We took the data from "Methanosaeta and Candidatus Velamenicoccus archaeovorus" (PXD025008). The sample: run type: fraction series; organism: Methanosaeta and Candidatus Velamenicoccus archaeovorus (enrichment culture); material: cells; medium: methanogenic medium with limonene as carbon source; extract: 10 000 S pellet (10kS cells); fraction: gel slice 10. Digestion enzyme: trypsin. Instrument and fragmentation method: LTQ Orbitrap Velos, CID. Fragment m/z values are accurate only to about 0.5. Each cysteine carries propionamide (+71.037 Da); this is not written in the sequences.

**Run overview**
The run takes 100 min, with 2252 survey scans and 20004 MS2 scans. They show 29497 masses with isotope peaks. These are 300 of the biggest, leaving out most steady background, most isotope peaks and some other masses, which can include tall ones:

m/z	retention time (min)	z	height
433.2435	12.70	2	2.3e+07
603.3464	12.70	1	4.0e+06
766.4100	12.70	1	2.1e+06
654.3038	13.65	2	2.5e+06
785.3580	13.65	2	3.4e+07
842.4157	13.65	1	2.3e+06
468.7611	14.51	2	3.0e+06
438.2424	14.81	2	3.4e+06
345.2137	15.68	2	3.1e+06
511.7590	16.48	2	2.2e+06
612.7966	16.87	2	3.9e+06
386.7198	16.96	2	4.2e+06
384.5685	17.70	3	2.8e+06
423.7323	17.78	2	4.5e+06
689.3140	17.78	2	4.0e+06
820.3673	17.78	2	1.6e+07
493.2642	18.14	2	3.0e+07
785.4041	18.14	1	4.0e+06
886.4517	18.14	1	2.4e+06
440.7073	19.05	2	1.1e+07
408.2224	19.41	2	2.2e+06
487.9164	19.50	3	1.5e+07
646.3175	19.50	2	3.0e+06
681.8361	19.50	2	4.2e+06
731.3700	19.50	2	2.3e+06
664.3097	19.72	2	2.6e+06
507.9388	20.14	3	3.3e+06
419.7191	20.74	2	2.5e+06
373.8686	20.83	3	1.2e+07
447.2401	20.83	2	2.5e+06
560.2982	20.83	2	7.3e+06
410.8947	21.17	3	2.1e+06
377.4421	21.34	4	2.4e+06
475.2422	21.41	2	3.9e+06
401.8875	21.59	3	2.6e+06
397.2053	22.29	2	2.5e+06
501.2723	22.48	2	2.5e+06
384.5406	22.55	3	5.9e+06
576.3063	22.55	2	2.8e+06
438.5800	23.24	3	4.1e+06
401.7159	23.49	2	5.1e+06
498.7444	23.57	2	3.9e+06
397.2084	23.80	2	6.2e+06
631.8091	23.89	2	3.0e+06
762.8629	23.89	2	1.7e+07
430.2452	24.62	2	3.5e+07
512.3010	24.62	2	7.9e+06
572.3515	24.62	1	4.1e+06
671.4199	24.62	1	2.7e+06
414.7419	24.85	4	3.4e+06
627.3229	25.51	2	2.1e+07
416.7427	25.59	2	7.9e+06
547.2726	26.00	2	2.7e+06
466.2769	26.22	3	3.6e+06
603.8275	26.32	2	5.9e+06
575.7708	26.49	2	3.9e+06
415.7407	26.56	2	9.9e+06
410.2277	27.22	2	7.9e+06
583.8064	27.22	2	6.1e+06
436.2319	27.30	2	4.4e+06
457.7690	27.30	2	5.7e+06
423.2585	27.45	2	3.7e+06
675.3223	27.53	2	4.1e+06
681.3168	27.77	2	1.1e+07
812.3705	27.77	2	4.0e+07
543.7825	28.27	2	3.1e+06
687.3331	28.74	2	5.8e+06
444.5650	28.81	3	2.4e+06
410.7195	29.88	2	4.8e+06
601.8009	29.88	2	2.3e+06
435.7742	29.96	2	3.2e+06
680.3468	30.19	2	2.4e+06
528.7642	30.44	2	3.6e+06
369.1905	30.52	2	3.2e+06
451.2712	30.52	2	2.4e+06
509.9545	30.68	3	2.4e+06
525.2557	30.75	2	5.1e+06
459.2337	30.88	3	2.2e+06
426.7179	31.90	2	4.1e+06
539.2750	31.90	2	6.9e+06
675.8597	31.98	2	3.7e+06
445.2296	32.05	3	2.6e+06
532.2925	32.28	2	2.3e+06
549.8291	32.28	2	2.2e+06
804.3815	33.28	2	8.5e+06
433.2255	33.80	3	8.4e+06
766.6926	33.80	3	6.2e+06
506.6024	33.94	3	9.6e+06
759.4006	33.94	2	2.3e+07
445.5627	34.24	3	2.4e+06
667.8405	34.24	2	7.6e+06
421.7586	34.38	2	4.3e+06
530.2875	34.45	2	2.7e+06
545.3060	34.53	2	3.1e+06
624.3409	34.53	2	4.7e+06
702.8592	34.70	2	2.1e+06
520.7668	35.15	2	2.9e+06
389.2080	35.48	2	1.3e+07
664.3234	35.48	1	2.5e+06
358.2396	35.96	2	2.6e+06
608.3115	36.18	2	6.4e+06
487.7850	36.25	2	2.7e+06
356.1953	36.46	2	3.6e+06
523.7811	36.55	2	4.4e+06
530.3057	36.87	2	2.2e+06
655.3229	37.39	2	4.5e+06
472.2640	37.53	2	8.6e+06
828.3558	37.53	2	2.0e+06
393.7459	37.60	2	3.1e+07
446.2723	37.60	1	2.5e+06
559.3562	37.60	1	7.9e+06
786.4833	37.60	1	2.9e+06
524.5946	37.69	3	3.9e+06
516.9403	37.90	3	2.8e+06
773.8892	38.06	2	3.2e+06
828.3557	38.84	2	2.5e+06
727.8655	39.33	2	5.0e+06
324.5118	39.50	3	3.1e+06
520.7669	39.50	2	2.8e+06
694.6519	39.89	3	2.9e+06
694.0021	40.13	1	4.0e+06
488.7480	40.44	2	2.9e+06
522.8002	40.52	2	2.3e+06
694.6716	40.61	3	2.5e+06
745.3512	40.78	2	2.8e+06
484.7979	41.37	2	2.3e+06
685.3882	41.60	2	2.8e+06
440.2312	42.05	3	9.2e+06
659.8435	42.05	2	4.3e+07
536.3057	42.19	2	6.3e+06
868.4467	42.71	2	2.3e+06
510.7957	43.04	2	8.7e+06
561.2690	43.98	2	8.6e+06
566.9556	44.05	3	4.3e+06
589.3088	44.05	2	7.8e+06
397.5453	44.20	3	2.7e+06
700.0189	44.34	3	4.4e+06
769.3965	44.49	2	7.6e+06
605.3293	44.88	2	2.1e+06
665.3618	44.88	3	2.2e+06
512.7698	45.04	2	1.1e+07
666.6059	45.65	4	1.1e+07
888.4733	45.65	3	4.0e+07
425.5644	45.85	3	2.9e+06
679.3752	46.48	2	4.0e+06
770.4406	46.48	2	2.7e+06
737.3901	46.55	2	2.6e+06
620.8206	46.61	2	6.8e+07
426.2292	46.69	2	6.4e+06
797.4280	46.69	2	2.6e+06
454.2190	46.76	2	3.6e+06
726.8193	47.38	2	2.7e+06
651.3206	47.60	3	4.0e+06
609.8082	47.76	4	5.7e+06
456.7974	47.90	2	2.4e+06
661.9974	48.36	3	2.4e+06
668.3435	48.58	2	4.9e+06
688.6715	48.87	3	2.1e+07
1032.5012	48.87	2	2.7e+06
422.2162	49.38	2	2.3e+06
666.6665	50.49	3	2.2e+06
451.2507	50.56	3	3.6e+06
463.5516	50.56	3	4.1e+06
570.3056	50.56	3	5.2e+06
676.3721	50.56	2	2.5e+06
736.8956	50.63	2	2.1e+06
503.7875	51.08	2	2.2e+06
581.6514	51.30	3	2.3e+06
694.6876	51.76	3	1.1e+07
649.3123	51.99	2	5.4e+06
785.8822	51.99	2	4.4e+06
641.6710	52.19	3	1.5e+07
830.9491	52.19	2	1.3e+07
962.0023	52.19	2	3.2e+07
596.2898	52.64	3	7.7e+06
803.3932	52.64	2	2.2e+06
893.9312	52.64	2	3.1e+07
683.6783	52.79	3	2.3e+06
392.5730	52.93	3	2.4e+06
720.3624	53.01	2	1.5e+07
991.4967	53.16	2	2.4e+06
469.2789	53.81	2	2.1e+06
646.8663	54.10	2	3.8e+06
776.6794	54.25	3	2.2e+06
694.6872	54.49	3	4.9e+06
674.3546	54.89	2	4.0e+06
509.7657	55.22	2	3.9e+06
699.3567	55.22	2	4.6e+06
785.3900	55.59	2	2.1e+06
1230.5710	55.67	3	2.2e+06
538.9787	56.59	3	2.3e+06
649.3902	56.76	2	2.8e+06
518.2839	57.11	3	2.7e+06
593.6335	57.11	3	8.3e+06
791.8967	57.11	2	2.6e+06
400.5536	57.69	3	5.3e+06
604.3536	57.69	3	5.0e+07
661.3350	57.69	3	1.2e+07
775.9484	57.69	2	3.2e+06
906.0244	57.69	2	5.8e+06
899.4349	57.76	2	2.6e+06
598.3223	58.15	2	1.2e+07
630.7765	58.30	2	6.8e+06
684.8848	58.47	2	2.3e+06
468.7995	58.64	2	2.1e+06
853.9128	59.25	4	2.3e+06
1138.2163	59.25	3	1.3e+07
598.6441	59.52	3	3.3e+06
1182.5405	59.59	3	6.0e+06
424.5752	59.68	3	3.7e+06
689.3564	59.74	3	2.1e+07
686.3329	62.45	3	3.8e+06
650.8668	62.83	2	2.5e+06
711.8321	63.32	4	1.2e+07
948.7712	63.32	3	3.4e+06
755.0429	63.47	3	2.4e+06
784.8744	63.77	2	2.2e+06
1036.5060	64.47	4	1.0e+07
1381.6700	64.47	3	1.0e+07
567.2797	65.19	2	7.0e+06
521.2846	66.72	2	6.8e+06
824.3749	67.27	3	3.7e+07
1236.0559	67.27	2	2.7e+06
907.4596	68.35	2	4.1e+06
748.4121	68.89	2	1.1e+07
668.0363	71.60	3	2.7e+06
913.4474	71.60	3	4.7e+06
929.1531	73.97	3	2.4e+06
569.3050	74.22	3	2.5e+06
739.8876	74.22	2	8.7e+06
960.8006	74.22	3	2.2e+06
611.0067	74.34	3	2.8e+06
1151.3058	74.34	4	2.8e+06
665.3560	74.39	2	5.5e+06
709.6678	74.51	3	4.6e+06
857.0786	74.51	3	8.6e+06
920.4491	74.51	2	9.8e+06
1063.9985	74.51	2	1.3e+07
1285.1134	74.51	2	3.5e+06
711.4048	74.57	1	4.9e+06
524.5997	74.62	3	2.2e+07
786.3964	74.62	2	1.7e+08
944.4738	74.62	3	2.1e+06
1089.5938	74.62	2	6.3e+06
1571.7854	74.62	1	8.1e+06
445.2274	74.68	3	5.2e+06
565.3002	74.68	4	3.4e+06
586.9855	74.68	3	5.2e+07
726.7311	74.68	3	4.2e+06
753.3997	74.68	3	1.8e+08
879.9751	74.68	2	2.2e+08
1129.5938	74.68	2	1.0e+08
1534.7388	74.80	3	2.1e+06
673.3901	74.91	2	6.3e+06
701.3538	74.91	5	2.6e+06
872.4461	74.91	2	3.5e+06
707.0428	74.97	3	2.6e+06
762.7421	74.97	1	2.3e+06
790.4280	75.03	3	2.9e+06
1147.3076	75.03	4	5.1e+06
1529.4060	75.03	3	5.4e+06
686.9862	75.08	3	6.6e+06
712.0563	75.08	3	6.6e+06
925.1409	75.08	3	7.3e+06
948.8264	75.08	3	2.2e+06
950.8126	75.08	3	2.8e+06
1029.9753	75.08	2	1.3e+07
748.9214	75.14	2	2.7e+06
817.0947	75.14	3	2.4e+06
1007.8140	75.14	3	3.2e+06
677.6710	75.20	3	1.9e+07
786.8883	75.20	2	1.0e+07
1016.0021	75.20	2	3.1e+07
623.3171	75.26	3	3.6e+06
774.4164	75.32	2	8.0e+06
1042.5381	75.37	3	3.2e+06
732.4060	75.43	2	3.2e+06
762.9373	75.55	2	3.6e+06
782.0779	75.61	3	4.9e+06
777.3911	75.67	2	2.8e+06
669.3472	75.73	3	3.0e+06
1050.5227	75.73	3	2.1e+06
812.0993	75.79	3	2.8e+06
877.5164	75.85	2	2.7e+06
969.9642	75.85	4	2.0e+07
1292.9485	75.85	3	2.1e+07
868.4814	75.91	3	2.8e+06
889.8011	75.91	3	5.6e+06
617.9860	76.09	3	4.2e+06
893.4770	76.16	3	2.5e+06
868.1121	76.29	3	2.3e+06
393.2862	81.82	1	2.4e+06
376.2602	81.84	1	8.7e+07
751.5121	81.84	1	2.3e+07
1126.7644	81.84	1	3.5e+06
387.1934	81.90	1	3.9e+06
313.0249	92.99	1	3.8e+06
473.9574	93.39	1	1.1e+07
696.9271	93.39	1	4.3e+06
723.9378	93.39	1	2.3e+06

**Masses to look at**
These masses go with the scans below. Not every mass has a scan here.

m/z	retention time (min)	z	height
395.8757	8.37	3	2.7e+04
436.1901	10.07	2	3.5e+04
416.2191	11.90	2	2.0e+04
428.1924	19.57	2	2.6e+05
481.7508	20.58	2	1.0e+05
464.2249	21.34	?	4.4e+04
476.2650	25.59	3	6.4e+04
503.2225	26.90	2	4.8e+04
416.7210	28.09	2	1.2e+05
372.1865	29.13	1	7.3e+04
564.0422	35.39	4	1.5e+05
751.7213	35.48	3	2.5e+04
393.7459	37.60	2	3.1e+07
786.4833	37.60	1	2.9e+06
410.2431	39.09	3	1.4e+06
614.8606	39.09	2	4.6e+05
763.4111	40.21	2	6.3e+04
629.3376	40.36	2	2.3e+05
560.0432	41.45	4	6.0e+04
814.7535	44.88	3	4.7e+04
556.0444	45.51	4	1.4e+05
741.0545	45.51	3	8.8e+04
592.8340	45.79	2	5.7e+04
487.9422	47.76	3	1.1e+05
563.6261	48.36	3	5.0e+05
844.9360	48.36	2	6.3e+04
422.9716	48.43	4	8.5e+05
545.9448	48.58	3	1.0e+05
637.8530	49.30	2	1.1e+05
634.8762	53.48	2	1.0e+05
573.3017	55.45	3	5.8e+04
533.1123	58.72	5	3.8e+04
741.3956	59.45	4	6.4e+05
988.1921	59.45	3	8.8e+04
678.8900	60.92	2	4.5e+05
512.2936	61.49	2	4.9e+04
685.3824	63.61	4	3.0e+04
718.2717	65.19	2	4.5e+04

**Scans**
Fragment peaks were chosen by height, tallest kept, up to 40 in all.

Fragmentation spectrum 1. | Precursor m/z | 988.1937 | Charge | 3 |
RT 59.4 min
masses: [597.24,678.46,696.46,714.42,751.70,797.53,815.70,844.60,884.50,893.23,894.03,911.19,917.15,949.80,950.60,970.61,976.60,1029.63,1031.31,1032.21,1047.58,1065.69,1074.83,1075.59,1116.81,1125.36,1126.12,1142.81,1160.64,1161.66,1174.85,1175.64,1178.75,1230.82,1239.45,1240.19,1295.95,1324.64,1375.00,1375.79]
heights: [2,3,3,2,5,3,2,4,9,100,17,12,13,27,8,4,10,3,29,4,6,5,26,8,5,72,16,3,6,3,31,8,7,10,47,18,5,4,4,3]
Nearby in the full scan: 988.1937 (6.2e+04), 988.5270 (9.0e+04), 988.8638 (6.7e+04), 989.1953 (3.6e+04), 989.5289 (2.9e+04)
Peak assignments:
y15(2+)	844.60
y16(2+)	893.23
y17(2+)	949.80
y18(2+)	1031.31
y19(2+)	1074.83
y20(2+)	1125.36
y21(2+)	1174.85
y23(2+)	1295.95
y25(2+)	1375.00
y25(3+)	917.15
b7	714.42
b11	1178.75
b7-18	696.46
b8-18	797.53
b10-18	1047.58
b11-18	1160.64
y22(2+) or b23(2+)	1239.45
b11-18 M+1	1161.66
Putative peptide: LTTGIEVTSYIPGEGHNLQEHSIVLVR
Estimated confidence: 99%

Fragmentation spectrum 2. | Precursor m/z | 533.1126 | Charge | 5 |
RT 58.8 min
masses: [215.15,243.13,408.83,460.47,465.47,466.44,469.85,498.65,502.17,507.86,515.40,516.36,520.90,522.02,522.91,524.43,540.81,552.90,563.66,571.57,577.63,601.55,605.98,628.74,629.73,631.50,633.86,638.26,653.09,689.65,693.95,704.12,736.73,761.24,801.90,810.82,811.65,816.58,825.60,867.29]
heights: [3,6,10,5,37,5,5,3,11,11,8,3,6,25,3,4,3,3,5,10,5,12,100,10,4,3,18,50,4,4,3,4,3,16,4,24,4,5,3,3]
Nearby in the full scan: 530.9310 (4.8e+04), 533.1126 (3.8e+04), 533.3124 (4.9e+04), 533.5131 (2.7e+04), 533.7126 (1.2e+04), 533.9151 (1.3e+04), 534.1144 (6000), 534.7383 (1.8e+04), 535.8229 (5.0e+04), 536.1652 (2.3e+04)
Peak assignments:
y5	631.50
y7	816.58
y7(2+)	408.83
y8(2+)	465.47
y9(2+)	522.02
y10(2+)	571.57
y11(2+)	628.74
b7	825.60
b12(2+)	704.12
b13(2+)	761.24
b13(3+)	507.86
b14(2+)	810.82
b15(2+)	867.29
a2	215.15
Putative peptide: IEIVKIEKPEQVNVILGQSHFIK
Estimated confidence: 98%

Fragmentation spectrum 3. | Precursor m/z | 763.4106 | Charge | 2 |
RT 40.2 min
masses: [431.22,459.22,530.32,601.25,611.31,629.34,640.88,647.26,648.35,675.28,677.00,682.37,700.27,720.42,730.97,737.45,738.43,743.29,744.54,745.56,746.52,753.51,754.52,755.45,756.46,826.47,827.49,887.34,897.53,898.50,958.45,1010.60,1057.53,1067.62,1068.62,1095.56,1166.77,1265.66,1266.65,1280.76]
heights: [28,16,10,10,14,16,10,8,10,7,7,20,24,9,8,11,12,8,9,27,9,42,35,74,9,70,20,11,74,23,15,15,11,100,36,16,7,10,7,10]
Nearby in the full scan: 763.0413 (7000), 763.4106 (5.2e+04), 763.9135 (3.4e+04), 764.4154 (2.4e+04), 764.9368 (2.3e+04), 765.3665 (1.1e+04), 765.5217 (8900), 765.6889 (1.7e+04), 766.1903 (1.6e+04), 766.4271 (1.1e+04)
Peak assignments:
y4	431.22
y5	530.32
y7	755.45
y8	826.47
y9	897.53
y10	1010.60
y11	1067.62
y12	1166.77
y14	1280.76
y14(2+)	640.88
b5	459.22
b7	629.34
b8	700.27
b12	1095.56
b14	1265.66
y7-18	737.45
y7-17	738.43
b7-18	611.31
b8-18	682.37
a7	601.25
y7 M+1	756.46
y8 M+1	827.49
y9 M+1	898.50
y11 M+1	1068.62
b14 M+1	1266.65
Putative peptide: CAGGVGLAAPQVGLNK
Estimated confidence: 99%

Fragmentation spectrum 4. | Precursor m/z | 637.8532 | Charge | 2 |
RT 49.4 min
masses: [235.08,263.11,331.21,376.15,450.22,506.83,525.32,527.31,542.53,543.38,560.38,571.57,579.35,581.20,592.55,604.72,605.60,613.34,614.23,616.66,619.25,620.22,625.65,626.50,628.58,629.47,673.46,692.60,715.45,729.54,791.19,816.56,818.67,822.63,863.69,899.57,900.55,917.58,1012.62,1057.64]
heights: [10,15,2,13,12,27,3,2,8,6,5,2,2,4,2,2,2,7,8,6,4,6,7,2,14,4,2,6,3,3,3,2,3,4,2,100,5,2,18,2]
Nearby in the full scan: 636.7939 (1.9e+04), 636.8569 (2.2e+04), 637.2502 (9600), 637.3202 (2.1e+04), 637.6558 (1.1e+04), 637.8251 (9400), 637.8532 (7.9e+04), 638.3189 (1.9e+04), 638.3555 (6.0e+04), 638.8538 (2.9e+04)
Peak assignments:
y6	560.38
y7	673.46
y9	899.57
y9(2+)	450.22
y10	1012.62
y10(2+)	506.83
b2	263.11
b3	376.15
b6	715.45
b10	1057.64
a2	235.08
parent-18(2+)	628.58
y9 M+1	900.55
Putative peptide: VYLPELGEGVAK
Estimated confidence: 90%

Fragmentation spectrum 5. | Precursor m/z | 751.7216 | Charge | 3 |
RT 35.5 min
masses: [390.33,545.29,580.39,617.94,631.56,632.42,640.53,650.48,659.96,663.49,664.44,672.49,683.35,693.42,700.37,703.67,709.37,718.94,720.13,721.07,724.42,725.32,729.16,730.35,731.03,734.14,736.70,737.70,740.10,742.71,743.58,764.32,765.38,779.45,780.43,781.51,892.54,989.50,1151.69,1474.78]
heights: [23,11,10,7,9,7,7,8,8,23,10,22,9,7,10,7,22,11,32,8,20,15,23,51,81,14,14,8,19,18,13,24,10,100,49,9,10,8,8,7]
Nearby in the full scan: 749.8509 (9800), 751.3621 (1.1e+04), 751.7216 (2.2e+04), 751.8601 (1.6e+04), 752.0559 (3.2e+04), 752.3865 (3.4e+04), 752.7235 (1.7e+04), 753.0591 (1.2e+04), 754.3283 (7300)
Peak assignments:
y5	545.29
y7	779.45
y8	892.54
y11	1151.69
y12(2+)	640.53
y19(3+)	709.37
b6	764.32
b10(2+)	580.39
b13	1474.78
b12-18(2+)	672.49
b13-18(2+)	729.16
y7(2+) or b3	390.33
b6 M+1	765.38
y7 M+1	780.43
Putative peptide: KNM[Oxidation]M[Oxidation]QVPLQGTTIPHDVVGR
Estimated confidence: 90%

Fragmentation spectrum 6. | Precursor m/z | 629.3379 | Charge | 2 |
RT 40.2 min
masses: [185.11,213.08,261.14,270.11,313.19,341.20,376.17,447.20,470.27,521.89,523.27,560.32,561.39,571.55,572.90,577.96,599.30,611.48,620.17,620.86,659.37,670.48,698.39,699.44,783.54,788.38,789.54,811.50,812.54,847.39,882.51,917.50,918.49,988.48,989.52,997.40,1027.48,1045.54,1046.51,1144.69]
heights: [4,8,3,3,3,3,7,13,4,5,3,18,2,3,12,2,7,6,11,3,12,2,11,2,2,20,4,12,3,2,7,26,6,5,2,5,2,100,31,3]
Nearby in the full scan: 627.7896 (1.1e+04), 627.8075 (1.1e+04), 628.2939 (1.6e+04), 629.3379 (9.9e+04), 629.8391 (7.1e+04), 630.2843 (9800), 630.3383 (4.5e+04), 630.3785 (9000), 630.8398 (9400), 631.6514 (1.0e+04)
Peak assignments:
y3	261.14
y4	376.17
y5	447.20
y6	560.32
y7	659.37
y8	788.38
y9	917.50
y10	988.48
y11	1045.54
y11(2+)	523.27
y12	1144.69
y12(2+)	572.90
b2	213.08
b3	270.11
b4	341.20
b5	470.27
b6	599.30
b7	698.39
b8	811.50
b9	882.51
b10	997.40
y11-18	1027.48
a2	185.11
a4	313.19
parent-18(2+)	620.17
y6 M+1	561.39
b7 M+1	699.44
y8 M+1	789.54
b8 M+1	812.54
y9 M+1	918.49
y10 M+1	989.52
y11 M+1	1046.51
Putative peptide: IVGAEEVLADGGK
Estimated confidence: 99%

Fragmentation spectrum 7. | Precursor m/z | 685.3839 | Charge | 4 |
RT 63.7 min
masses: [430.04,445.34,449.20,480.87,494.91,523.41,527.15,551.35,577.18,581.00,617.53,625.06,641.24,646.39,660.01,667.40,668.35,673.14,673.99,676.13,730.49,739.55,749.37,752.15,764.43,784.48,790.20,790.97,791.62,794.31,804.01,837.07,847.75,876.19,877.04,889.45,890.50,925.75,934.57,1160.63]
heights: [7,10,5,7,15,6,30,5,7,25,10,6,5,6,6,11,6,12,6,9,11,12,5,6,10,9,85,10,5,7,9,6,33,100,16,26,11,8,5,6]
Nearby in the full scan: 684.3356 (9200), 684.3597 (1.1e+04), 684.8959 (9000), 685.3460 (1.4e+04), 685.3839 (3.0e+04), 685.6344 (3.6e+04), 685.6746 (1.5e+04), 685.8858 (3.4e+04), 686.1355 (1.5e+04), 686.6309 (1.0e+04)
Peak assignments:
y15(2+)	790.20
y15(3+)	527.15
y16(2+)	847.75
y17(2+)	876.19
y18(2+)	925.75
y19(3+)	641.24
y22(3+)	752.15
b8	889.45
b8(2+)	445.34
b10(2+)	523.41
b11	1160.63
b11(2+)	581.00
b15-18(2+)	791.62
b9(2+) or y14(3+)	494.91
b8 M+1	890.50
Putative peptide: YHAIYLGAVGDPDVKPGIIETGVLLK
Estimated confidence: 90%

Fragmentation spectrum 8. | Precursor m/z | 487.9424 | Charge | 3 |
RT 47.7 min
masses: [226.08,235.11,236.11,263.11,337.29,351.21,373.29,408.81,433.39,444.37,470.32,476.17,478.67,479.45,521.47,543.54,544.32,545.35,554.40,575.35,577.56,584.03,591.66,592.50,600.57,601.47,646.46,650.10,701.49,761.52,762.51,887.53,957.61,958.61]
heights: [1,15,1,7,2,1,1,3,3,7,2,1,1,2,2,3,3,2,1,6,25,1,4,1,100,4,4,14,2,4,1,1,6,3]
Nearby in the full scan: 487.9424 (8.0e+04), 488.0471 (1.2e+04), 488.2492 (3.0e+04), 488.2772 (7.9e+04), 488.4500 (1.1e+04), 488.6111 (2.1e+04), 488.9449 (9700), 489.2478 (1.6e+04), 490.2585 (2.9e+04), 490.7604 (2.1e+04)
Peak assignments:
y4	444.37
y5	575.35
y6	646.46
y7	761.52
y9	957.61
y9(2+)	479.45
y10(2+)	543.54
y11(2+)	600.57
y12(2+)	650.10
b2	263.11
b6	701.49
b7(2+)	408.81
b8	887.53
a2	235.11
y7 M+1	762.51
y9 M+1	958.61
Putative peptide: YVNKPVDAMALLK
Estimated confidence: 99%

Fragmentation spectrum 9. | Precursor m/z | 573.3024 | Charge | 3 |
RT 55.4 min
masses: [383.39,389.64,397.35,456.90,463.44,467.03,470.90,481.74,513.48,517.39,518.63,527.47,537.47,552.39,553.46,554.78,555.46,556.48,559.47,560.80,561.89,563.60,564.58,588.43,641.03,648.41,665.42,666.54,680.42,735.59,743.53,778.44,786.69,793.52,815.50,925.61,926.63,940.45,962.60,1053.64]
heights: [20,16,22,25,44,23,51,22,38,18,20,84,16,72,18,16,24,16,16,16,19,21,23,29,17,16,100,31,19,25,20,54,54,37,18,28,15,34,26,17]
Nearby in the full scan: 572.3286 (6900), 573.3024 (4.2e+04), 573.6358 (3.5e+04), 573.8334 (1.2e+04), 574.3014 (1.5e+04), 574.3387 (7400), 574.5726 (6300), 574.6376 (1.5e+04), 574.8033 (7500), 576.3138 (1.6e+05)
Peak assignments:
y4	552.39
y5	665.42
y6	778.44
y7	925.61
y7(2+)	463.44
b6	680.42
b7	793.52
b7(2+)	397.35
b8	940.45
b8(2+)	470.90
b9	1053.64
b9(2+)	527.47
b11(2+)	641.03
b13(2+)	786.69
y5-17	648.41
y4 M+1	553.46
y5 M+1	666.54
y7 M+1	926.63
Putative peptide: LDHAQDIFLLNYQK
Estimated confidence: 99%

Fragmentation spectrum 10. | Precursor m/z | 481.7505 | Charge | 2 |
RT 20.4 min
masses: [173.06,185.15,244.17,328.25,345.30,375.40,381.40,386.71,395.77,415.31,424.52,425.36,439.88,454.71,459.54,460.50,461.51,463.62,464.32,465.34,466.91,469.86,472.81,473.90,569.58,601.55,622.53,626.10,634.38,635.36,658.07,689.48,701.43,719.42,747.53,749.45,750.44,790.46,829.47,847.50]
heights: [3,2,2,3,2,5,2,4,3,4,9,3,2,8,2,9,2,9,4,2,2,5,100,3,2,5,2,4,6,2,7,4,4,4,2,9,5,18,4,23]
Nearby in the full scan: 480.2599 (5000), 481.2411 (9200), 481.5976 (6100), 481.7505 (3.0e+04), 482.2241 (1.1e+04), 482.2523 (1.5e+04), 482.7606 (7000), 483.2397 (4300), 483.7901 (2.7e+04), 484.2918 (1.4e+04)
Peak assignments: none made
Putative peptide: no peptide assigned

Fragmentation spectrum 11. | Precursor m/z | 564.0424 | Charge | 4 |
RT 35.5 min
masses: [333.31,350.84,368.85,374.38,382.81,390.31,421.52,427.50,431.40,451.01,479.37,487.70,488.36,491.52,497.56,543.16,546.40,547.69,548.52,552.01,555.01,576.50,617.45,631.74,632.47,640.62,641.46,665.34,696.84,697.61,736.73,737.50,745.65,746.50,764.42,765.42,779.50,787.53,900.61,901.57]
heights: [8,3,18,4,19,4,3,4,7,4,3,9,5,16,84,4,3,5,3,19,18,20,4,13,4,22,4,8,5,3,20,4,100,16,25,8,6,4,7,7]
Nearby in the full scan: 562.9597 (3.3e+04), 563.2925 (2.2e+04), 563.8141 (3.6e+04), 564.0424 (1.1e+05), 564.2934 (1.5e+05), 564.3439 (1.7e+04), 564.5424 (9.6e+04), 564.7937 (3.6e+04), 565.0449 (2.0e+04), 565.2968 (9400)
Same neutral mass as scan 5, at another charge and at about the same time. The peaks in common include that scan's b6, y7 and y12(2+).
Peak assignments:
y7	779.50
y11(2+)	576.50
y12(2+)	640.62
y13(2+)	696.84
y14(2+)	745.65
b5	665.34
b6	764.42
b6(2+)	382.81
b7(2+)	431.40
b8(2+)	487.70
b9(2+)	552.01
y14(3+) or y9(2+)	497.56
y12-18(2+) or y12-17(2+)	631.74
b6 M+1	765.42
Putative peptide: KNM[Oxidation]M[Oxidation]QVPLQGTTIPHDVVGR
Estimated confidence: 99%

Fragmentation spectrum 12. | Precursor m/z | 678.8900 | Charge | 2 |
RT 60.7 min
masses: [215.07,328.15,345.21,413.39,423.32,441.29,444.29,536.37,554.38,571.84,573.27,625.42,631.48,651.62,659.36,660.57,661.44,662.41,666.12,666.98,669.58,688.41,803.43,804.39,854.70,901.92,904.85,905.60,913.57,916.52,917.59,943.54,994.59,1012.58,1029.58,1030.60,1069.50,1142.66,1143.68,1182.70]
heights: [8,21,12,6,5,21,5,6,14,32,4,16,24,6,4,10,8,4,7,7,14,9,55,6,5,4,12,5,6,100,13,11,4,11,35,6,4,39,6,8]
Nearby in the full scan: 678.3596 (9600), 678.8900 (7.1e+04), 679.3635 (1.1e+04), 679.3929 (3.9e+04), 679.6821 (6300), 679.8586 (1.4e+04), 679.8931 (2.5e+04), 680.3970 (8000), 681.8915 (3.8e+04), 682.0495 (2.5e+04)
Peak assignments:
y3	345.21
y4	444.29
y5	573.27
y6	688.41
y7	803.43
y8	916.52
y9	1029.58
y10	1142.66
y10(2+)	571.84
b2	215.07
b4	441.29
b5	554.38
b6	669.58
b8	913.57
b9	1012.58
b10	1069.50
b11	1182.70
b4-18	423.32
b5-18	536.37
b9-18	994.59
a4	413.39
b3 or y3-17	328.15
y7 M+1	804.39
y8 M+1	917.59
y9 M+1	1030.60
y10 M+1	1143.68
Putative peptide: TILIIDDEVGLR
Estimated confidence: 99%

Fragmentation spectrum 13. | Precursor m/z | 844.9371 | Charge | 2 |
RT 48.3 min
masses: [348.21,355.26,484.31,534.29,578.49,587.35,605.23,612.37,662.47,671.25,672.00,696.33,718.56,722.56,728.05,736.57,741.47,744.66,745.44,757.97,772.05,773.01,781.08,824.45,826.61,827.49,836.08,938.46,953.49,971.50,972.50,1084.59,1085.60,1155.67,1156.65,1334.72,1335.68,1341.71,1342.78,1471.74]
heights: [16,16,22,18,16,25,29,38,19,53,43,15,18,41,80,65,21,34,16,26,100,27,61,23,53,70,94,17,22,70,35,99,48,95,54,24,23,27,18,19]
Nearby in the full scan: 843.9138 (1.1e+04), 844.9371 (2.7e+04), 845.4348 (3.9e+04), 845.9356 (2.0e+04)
Peak assignments:
y3	355.26
y4	484.31
y5	612.37
y6	741.47
y8	971.50
y9	1084.59
y10	1155.67
y10(2+)	578.49
y11	1341.71
y11(2+)	671.25
y12(2+)	728.05
b3	348.21
b4	534.29
b5	605.23
b6	718.56
b11	1334.72
b12	1471.74
b12(2+)	736.57
b13(2+)	772.05
y7-18	824.45
y8-18	953.49
y11-18(2+)	662.47
b5-18	587.35
parent-18(2+)	836.08
y8 M+1	972.50
y9 M+1	1085.60
y10 M+1	1156.65
b11 M+1	1335.68
y11 M+1	1342.78
Putative peptide: SFLWALETEKEHAK
Estimated confidence: 99%

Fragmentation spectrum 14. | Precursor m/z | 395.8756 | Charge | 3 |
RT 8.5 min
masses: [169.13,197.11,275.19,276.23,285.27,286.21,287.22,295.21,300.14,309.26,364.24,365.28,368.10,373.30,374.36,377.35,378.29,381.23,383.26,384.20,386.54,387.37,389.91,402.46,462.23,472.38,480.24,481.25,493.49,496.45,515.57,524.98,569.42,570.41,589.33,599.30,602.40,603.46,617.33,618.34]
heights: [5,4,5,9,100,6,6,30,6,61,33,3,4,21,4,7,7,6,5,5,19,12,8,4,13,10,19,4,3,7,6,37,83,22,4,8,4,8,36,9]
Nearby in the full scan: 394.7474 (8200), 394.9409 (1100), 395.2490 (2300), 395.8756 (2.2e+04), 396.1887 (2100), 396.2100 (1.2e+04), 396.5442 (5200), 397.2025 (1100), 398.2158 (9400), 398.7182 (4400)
Peak assignments: none made
Putative peptide: none found

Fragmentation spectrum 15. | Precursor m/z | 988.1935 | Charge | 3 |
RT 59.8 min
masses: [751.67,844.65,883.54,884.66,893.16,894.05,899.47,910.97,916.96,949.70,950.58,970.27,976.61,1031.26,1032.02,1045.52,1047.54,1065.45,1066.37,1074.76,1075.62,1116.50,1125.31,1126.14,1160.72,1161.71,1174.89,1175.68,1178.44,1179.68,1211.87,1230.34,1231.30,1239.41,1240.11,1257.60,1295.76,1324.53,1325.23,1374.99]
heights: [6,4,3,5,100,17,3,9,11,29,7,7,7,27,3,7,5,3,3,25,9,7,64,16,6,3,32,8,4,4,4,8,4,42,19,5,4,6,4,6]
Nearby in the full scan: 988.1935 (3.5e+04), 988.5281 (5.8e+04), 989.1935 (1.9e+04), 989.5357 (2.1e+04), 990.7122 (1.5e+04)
The same precursor as scan 1 and at about the same time. The peaks in common include scan 1's y17(2+), y18(2+), y19(2+), y20(2+), y21(2+), y23(2+), y25(2+) and y25(3+).
Peak assignments:
y15(2+)	844.65
y16(2+)	893.16
y17(2+)	949.70
y18(2+)	1031.26
y19(2+)	1074.76
y20(2+)	1125.31
y21(2+)	1174.89
y23(2+)	1295.76
y25(2+)	1374.99
y25(3+)	916.96
b10	1065.45
y25-18(3+)	910.97
b10-18	1047.54
b12-18	1257.60
y22(2+) or b23(2+)	1239.41
Putative peptide: LTTGIEVTSYIPGEGHNLQEHSIVLVR
Estimated confidence: 90%

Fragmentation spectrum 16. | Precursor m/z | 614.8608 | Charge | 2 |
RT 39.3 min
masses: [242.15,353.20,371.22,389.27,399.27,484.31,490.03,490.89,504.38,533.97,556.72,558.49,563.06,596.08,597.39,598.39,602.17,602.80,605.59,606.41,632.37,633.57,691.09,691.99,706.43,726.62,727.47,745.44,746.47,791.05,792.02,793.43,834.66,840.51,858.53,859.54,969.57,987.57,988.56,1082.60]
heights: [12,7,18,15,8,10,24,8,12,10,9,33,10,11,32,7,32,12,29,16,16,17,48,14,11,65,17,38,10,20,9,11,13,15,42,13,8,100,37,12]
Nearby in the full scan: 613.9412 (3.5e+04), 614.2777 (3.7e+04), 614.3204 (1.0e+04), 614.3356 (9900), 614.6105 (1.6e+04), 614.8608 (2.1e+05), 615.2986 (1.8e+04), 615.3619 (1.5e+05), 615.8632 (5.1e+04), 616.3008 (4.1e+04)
Peak assignments:
y3	389.27
y4	504.38
y5	632.37
y6	745.44
y7	858.53
y8	987.57
y9(2+)	558.49
b2	242.15
b3	371.22
b4	484.31
b5	597.39
b7	840.51
b9	1082.60
y8-18	969.57
b3-18	353.20
b5 M+1	598.39
y6 M+1	746.47
y7 M+1	859.54
y8 M+1	988.56
Putative peptide: LKEILQDIEK
Estimated confidence: 99%

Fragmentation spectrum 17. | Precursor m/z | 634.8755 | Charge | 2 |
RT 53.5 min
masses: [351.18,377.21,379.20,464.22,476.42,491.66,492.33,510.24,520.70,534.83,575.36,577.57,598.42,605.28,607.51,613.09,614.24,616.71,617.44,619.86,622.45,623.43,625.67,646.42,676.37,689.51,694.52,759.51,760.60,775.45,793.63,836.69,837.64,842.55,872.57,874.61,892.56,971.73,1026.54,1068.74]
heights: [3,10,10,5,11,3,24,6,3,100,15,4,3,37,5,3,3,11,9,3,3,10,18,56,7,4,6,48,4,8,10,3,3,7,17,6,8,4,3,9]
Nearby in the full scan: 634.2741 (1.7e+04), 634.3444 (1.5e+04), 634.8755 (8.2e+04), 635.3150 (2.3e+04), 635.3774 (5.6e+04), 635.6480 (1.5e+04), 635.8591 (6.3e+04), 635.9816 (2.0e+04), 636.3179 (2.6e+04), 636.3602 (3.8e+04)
Peak assignments:
y3	377.21
y4	476.42
y5	575.36
y6	646.42
y7	759.51
y8	872.57
y9	971.73
y10	1068.74
y10(2+)	534.83
b5	510.24
b6	623.43
b7	694.52
b8	793.63
b9	892.56
b4-18	379.20
b5-18	492.33
b7-18	676.37
b8-18	775.45
b9-18	874.61
parent-18(2+)	625.67
y7 M+1	760.60
Putative peptide: EAPVIIAVVTEK
Estimated confidence: 99%

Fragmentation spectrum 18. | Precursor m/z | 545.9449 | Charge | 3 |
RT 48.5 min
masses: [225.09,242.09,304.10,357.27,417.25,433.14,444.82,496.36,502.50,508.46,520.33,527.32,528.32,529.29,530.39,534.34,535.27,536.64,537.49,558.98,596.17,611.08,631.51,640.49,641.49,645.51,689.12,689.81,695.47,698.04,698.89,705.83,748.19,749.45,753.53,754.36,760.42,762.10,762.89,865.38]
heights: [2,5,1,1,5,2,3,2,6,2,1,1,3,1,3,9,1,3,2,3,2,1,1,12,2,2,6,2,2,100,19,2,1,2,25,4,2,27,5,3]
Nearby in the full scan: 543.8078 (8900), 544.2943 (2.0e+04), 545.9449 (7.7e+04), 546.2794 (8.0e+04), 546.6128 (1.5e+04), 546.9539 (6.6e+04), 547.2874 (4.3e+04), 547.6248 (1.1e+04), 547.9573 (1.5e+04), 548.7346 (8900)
Peak assignments:
y3	417.25
y4	530.39
y6	760.42
y7(2+)	444.82
y9(2+)	558.98
y10(2+)	640.49
y11(2+)	698.04
y12(2+)	762.10
b2	242.09
Putative peptide: IQDYLDKDDLLER
Estimated confidence: 99%

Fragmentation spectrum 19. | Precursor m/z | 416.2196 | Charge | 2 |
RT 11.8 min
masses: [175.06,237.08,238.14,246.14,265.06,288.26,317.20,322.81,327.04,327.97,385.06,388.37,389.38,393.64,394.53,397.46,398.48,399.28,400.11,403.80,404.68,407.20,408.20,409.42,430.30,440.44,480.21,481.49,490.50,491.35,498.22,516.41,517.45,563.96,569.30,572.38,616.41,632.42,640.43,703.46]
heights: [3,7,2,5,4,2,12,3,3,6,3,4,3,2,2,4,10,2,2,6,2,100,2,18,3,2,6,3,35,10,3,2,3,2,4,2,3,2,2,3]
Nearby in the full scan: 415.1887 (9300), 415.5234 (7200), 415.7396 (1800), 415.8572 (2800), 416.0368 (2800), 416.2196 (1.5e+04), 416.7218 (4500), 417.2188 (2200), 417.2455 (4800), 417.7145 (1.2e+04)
Peak assignments:
y1	175.06
y2	246.14
y3	317.20
y4	430.30
y5	517.45
y6	632.42
y7	703.46
b4-17	385.06
b5-17	498.22
b6-17	569.30
parent-18(2+)	407.20
Putative peptide: QADSLAAR
Estimated confidence: 98%

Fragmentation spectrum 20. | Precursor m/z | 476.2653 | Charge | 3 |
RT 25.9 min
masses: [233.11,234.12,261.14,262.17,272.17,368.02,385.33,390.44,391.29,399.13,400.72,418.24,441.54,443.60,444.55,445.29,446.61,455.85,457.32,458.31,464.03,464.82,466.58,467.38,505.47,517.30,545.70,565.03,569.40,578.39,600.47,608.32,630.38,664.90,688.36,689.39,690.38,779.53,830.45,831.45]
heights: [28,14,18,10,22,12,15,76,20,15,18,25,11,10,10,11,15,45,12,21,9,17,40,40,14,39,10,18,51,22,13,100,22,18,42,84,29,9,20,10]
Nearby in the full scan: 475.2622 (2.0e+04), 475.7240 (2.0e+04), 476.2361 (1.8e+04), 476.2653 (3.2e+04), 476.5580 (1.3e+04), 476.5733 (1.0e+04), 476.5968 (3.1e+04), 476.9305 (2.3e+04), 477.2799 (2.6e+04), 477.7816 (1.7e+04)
Peak assignments:
y3	418.24
y4	517.30
y5	630.38
b7(2+)	399.13
b8(2+)	455.85
b9(2+)	505.47
y2-17	272.17
Putative peptide: MKHTISVLVENR
Estimated confidence: 80%
Could also be: none of these, 20%

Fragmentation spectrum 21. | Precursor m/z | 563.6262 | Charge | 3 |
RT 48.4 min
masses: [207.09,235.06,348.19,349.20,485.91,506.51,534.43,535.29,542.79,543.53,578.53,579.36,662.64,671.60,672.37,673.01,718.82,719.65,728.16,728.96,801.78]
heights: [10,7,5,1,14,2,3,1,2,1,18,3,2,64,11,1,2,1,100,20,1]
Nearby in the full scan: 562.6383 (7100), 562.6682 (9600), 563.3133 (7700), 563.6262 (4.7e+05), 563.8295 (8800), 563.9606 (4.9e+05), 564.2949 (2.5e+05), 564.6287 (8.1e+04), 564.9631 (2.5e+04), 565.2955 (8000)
The same neutral mass as scan 13, in a different charge state and at about the same time. The peaks in common include scan 13's b3, b4, y10(2+), y11(2+) and y12(2+).
Peak assignments:
y9(2+)	542.79
y10(2+)	578.53
y11(2+)	671.60
y12(2+)	728.16
b2	235.06
b3	348.19
b4	534.43
a2	207.09
b4 M+1	535.29
Putative peptide: SFLWALETEKEHAK
Estimated confidence: 90%

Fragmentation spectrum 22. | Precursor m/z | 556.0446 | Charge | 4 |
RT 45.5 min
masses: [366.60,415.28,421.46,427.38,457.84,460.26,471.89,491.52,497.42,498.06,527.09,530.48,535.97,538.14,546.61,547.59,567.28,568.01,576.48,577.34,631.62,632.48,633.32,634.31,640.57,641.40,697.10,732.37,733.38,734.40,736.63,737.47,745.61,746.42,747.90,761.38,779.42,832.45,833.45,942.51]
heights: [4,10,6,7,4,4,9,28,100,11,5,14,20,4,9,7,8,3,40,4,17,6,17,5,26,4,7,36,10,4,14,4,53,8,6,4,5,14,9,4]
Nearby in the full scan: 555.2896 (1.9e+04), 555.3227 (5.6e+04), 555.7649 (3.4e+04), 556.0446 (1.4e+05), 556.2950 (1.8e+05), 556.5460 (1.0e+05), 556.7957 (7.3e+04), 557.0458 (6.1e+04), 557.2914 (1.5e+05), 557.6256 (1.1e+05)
Against scan 11, the neutral mass is about 31.99 Da lighter. The peaks in common include scan 11's y7, y11(2+), y12(2+), y13(2+) and y14(2+). Shifted by that mass, divided by the ion's charge: that scan's b5 to 633.32, b6 to 732.37, b7(2+) to 415.28, b8(2+) to 471.89, b9(2+) to 535.97.
Peak assignments:
y7	779.42
y11(2+)	576.48
y12(2+)	640.57
y13(2+)	697.10
y14(2+)	745.61
y15(3+)	530.48
b5	633.32
b6	732.37
b7(2+)	415.28
b8	942.51
b8(2+)	471.89
b9(2+)	535.97
y14-18(2+)	736.63
y14(3+) or y9(2+)	497.42
b5 M+1	634.31
b6 M+1	733.38
Putative peptide: KNMMQVPLQGTTIPHDVVGR
Estimated confidence: 90%

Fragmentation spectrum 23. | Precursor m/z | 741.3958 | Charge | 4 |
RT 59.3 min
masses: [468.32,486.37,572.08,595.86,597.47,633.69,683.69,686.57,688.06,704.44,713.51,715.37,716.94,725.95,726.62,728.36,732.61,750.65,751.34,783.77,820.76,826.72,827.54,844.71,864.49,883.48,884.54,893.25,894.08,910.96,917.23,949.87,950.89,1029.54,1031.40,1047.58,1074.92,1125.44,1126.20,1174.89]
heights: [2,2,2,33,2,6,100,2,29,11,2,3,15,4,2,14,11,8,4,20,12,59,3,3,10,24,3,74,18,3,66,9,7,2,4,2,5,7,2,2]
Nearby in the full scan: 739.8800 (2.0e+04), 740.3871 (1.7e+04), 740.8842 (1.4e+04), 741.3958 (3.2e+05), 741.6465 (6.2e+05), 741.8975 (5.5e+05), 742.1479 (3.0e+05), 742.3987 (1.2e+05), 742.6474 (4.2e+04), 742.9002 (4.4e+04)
The same neutral mass as scan 15, at another charge. Shared peaks include that scan's y15(2+), y16(2+), y17(2+), y21(2+) and y25(3+).
Peak assignments:
y6	686.57
y15(2+)	844.71
y16(2+)	893.25
y16(3+)	595.86
y17(2+)	949.87
y18(3+)	688.06
y19(3+)	716.94
y21(2+)	1174.89
y21(3+)	783.77
y23(3+)	864.49
y24(3+)	883.48
y25(3+)	917.23
y22(3+) or b23(3+)	826.72
Putative peptide: LTTGIEVTSYIPGEGHNLQEHSIVLVR
Estimated confidence: 99%

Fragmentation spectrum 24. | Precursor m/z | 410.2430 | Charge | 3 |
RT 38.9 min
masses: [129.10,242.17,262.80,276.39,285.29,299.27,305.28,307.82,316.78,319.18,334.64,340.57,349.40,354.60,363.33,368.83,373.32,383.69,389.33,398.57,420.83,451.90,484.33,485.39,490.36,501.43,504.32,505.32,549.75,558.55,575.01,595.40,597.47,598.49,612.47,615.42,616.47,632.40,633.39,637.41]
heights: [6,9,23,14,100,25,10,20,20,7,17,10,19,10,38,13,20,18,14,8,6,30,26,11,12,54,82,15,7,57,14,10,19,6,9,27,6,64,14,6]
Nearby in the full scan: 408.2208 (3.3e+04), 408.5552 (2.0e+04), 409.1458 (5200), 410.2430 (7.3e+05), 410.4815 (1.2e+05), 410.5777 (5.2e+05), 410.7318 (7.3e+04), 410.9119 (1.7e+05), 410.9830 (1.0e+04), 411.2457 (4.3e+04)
Same neutral mass as scan 16, at another charge and at about the same time. Recurring here: that scan's b2, b4, b5, y3, y4, y5 and y9(2+).
Peak assignments:
y3	389.33
y4	504.32
y5	632.40
y5(2+)	316.78
y6(2+)	373.32
y9(2+)	558.55
b2	242.17
b4	484.33
b5	597.47
b5(2+)	299.27
b6(2+)	363.33
y1-18	129.10
b4 M+1	485.39
y4 M+1	505.32
b5 M+1	598.49
y5 M+1	633.39
Putative peptide: LKEILQDIEK
Estimated confidence: 99%

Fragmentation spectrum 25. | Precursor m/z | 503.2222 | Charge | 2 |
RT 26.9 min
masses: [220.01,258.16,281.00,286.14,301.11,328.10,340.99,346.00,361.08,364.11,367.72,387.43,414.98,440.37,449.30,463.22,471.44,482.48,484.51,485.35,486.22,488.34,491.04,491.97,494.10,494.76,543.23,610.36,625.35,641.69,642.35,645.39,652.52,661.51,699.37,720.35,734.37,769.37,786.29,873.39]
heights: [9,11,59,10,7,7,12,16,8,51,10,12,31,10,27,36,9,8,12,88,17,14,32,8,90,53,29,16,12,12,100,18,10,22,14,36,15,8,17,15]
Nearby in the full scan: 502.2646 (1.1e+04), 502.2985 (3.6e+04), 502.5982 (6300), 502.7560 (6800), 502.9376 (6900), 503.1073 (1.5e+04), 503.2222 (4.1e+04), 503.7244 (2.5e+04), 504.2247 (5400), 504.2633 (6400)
Peak assignments:
y2	220.01
y4	364.11
y5	463.22
b2	301.11
b4	543.23
b5	642.35
b6	699.37
b7	786.29
b8	873.39
b5-17	625.35
b7-17	769.37
parent-18(2+)	494.10
Putative peptide: NWNQVGSSN
Estimated confidence: 99%

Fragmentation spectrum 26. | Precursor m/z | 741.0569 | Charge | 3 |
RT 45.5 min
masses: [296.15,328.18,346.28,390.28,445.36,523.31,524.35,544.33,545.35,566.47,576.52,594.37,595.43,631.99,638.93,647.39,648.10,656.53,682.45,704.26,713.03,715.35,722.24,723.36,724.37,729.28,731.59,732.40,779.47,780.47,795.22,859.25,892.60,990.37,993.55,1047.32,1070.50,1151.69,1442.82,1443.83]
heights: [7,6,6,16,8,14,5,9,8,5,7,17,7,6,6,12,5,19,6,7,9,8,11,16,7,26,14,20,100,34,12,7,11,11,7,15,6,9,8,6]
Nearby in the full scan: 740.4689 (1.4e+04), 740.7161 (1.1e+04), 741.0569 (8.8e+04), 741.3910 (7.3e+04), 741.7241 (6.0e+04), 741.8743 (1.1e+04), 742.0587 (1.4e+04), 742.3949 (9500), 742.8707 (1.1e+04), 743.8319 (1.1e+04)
The same neutral mass as scan 22, at another charge and at about the same time. Shared peaks include that scan's b6, y7 and y11(2+).
Peak assignments:
y6	682.45
y7	779.47
y7(2+)	390.28
y8	892.60
y9	993.55
y11	1151.69
y11(2+)	576.52
y15(2+)	795.22
y16(2+)	859.25
y18(2+)	990.37
y19(2+)	1047.32
b6	732.40
b9	1070.50
b13	1442.82
b13(2+)	722.24
b6-17	715.35
b12-18(2+)	656.53
b13-18(2+)	713.03
a3	346.28
y7 M+1	780.47
b13 M+1	1443.83
Putative peptide: KNMMQVPLQGTTIPHDVVGR
Estimated confidence: 99%

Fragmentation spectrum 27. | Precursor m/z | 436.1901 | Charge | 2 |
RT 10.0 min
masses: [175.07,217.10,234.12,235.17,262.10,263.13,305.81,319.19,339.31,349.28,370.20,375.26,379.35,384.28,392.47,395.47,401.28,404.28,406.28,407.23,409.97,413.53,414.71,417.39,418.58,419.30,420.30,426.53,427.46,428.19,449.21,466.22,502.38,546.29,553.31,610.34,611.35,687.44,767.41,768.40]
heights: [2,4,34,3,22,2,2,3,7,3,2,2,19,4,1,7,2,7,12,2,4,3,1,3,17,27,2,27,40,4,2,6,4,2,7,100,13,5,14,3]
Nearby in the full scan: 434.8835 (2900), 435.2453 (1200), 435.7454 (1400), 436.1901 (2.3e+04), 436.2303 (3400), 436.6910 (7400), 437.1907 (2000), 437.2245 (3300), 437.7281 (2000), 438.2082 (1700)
Peak assignments:
y3	349.28
y4	406.28
y5	553.31
y6	610.34
y7(2+)	379.35
b3	319.19
b4	466.22
b4-17	449.21
a2	234.12
b2 or y2	262.10
parent-18(2+)	427.46
y4 M+1	407.23
y6 M+1	611.35
Putative peptide: NFGM[Oxidation]GSSR
Estimated confidence: 99%

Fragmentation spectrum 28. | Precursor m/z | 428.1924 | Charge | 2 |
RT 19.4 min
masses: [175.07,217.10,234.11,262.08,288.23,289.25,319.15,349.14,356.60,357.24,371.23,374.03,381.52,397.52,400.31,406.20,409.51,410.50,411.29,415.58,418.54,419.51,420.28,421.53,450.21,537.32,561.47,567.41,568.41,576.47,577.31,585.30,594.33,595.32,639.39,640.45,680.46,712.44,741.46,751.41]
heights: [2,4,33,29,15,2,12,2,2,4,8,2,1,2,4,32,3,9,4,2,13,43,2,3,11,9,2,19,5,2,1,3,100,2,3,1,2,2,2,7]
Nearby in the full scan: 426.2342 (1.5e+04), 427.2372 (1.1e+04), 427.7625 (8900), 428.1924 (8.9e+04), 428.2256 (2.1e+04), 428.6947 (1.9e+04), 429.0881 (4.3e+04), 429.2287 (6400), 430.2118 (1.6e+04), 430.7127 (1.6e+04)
Against scan 27, the neutral mass is about 16.00 Da lighter. The peaks in common include that scan's b3, y3 and y4. Moved by the same mass, divided by the ion's charge: that scan's b4 to 450.21, y5 to 537.32, y6 to 594.33, y7(2+) to 371.23.
Peak assignments:
y1	175.07
y3	349.14
y4	406.20
y5	537.32
y6	594.33
y7(2+)	371.23
b3	319.15
b4	450.21
a2	234.11
y2 or b2	262.08
parent-18(2+)	419.51
y6 M+1	595.32
Putative peptide: NFGMGSSR
Estimated confidence: 99%

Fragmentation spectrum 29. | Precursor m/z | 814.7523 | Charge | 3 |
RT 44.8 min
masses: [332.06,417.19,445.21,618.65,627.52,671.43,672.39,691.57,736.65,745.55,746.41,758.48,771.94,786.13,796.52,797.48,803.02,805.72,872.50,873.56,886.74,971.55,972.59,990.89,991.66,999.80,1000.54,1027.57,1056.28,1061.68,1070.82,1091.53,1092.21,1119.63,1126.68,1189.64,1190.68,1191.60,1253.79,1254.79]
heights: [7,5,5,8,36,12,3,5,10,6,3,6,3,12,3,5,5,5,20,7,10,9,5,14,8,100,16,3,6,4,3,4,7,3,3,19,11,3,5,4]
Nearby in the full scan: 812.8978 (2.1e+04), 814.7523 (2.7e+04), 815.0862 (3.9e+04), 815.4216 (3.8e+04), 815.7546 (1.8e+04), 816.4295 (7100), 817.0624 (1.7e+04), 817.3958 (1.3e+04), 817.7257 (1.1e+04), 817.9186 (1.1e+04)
Peak assignments:
y7	671.43
y8	758.48
y9	872.50
y10	971.55
y13	1253.79
y13(2+)	627.52
y14(2+)	691.57
y19(2+)	999.80
y20(2+)	1056.28
y21(2+)	1091.53
b3	332.06
b4	445.21
b10	1189.64
b13(2+)	736.65
b14(2+)	786.13
b20(2+)	1070.82
y17(2+) or b16(2+)	886.74
y19-18(2+) or y19-17(2+)	990.89
y7 M+1	672.39
y9 M+1	873.56
y10 M+1	972.59
b10 M+1	1190.68
y13 M+1	1254.79
Putative peptide: MEAIPEKYVQPNAVNSPSLAAGR
Estimated confidence: 99%

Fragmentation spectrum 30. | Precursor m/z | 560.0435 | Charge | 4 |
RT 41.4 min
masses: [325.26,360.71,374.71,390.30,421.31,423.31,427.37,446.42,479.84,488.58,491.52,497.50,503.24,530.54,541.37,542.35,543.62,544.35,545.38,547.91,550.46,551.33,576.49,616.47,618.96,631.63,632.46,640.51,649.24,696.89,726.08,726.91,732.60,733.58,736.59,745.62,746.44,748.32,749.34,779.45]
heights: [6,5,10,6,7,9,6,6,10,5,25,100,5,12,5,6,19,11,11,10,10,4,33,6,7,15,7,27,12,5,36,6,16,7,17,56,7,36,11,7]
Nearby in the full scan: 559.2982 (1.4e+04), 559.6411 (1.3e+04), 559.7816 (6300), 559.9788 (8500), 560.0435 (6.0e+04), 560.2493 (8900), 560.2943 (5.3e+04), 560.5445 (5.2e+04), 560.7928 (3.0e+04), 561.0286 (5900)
Against scan 11, the neutral mass is about 16.00 Da lighter. Recurring here: scan 11's y7, y11(2+), y12(2+), y13(2+) and y14(2+). Moved by the same mass, divided by the ion's charge: scan 11's b5 to 649.24, b6 to 748.32, b6(2+) to 374.71, b7(2+) to 423.31, b8(2+) to 479.84.
Peak assignments:
y5	545.38
y7	779.45
y7(2+)	390.30
y10(2+)	547.91
y11(2+)	576.49
y12(2+)	640.51
y13(2+)	696.89
y14(2+)	745.62
y15(3+)	530.54
b5	649.24
b5(2+)	325.26
b6	748.32
b6(2+)	374.71
b7(2+)	423.31
b8(2+)	479.84
y14-18(2+)	736.59
b4-18	503.24
y14(3+) or y9(2+)	497.50
b6 M+1	749.34
Putative peptide: KNMM[Oxidation]QVPLQGTTIPHDVVGR
Estimated confidence: 70%
Could also be: KNM[Oxidation]MQVPLQGTTIPHDVVGR, 30%

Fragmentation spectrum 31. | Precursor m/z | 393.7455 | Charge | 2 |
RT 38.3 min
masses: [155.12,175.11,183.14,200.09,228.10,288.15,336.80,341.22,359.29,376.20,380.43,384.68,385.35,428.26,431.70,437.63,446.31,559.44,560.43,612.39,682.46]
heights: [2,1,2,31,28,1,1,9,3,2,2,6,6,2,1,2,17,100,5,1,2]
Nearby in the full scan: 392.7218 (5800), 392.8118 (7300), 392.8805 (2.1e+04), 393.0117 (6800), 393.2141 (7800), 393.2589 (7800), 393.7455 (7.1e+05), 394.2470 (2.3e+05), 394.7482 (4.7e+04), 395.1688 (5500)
Peak assignments:
y1	175.11
y3	359.29
y4	446.31
y5	559.44
b2	228.10
b3	341.22
b6	612.39
a2	200.09
parent-18(2+)	384.68
y5 M+1	560.43
Putative peptide: NILSAIR
Estimated confidence: 99%

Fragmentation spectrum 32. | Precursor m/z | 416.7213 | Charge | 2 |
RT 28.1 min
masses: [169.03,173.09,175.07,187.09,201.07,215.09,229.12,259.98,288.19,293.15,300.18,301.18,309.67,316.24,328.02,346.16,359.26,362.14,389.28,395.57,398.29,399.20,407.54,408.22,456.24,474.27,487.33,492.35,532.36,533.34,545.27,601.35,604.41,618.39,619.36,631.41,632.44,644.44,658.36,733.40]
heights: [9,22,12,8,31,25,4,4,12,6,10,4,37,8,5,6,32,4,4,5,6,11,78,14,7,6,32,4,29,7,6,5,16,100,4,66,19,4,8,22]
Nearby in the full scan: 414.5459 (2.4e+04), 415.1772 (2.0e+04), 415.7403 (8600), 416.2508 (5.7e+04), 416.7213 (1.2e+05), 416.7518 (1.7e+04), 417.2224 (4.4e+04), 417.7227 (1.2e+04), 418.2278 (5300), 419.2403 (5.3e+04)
Peak assignments:
y1	175.07
y2	288.19
y3	359.26
y4	487.33
y5	618.39
y5(2+)	309.67
y6	733.40
b2	215.09
b3	346.16
b4	474.27
b5	545.27
b6	658.36
y5-17	601.35
b3-18	328.02
b4-18	456.24
a2	187.09
parent-18(2+)	407.54
y5 M+1	619.36
Putative peptide: VDMQALR
Estimated confidence: 99%

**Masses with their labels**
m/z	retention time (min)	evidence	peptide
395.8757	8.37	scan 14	unassigned
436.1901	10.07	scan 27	NFGM[Oxidation]GSSR
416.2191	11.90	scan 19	QADSLAAR
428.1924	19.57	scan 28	NFGMGSSR
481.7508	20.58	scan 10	unassigned
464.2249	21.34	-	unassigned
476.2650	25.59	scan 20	MKHTISVLVENR (uncertain)
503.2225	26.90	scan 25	NWNQVGSSN
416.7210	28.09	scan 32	VDMQALR
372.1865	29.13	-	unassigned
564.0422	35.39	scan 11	KNM[Oxidation]M[Oxidation]QVPLQGTTIPHDVVGR
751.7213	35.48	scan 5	KNM[Oxidation]M[Oxidation]QVPLQGTTIPHDVVGR
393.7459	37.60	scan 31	NILSAIR
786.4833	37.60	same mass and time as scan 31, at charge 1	NILSAIR
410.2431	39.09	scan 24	LKEILQDIEK
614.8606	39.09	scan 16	LKEILQDIEK
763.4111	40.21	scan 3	CAGGVGLAAPQVGLNK
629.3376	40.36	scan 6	IVGAEEVLADGGK
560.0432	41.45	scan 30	KNMM[Oxidation]QVPLQGTTIPHDVVGR (site uncertain)
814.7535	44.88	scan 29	MEAIPEKYVQPNAVNSPSLAAGR
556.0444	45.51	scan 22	KNMMQVPLQGTTIPHDVVGR
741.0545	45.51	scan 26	KNMMQVPLQGTTIPHDVVGR
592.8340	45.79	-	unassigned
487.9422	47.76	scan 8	YVNKPVDAMALLK
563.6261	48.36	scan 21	SFLWALETEKEHAK
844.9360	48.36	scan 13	SFLWALETEKEHAK
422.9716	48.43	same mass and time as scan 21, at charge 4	SFLWALETEKEHAK
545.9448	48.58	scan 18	IQDYLDKDDLLER
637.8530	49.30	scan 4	VYLPELGEGVAK
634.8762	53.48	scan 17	EAPVIIAVVTEK
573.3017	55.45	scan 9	LDHAQDIFLLNYQK
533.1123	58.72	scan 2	IEIVKIEKPEQVNVILGQSHFIK
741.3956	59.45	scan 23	LTTGIEVTSYIPGEGHNLQEHSIVLVR
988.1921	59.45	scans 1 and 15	LTTGIEVTSYIPGEGHNLQEHSIVLVR
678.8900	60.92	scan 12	TILIIDDEVGLR
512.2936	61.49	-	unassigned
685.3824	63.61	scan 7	YHAIYLGAVGDPDVKPGIIETGVLLK
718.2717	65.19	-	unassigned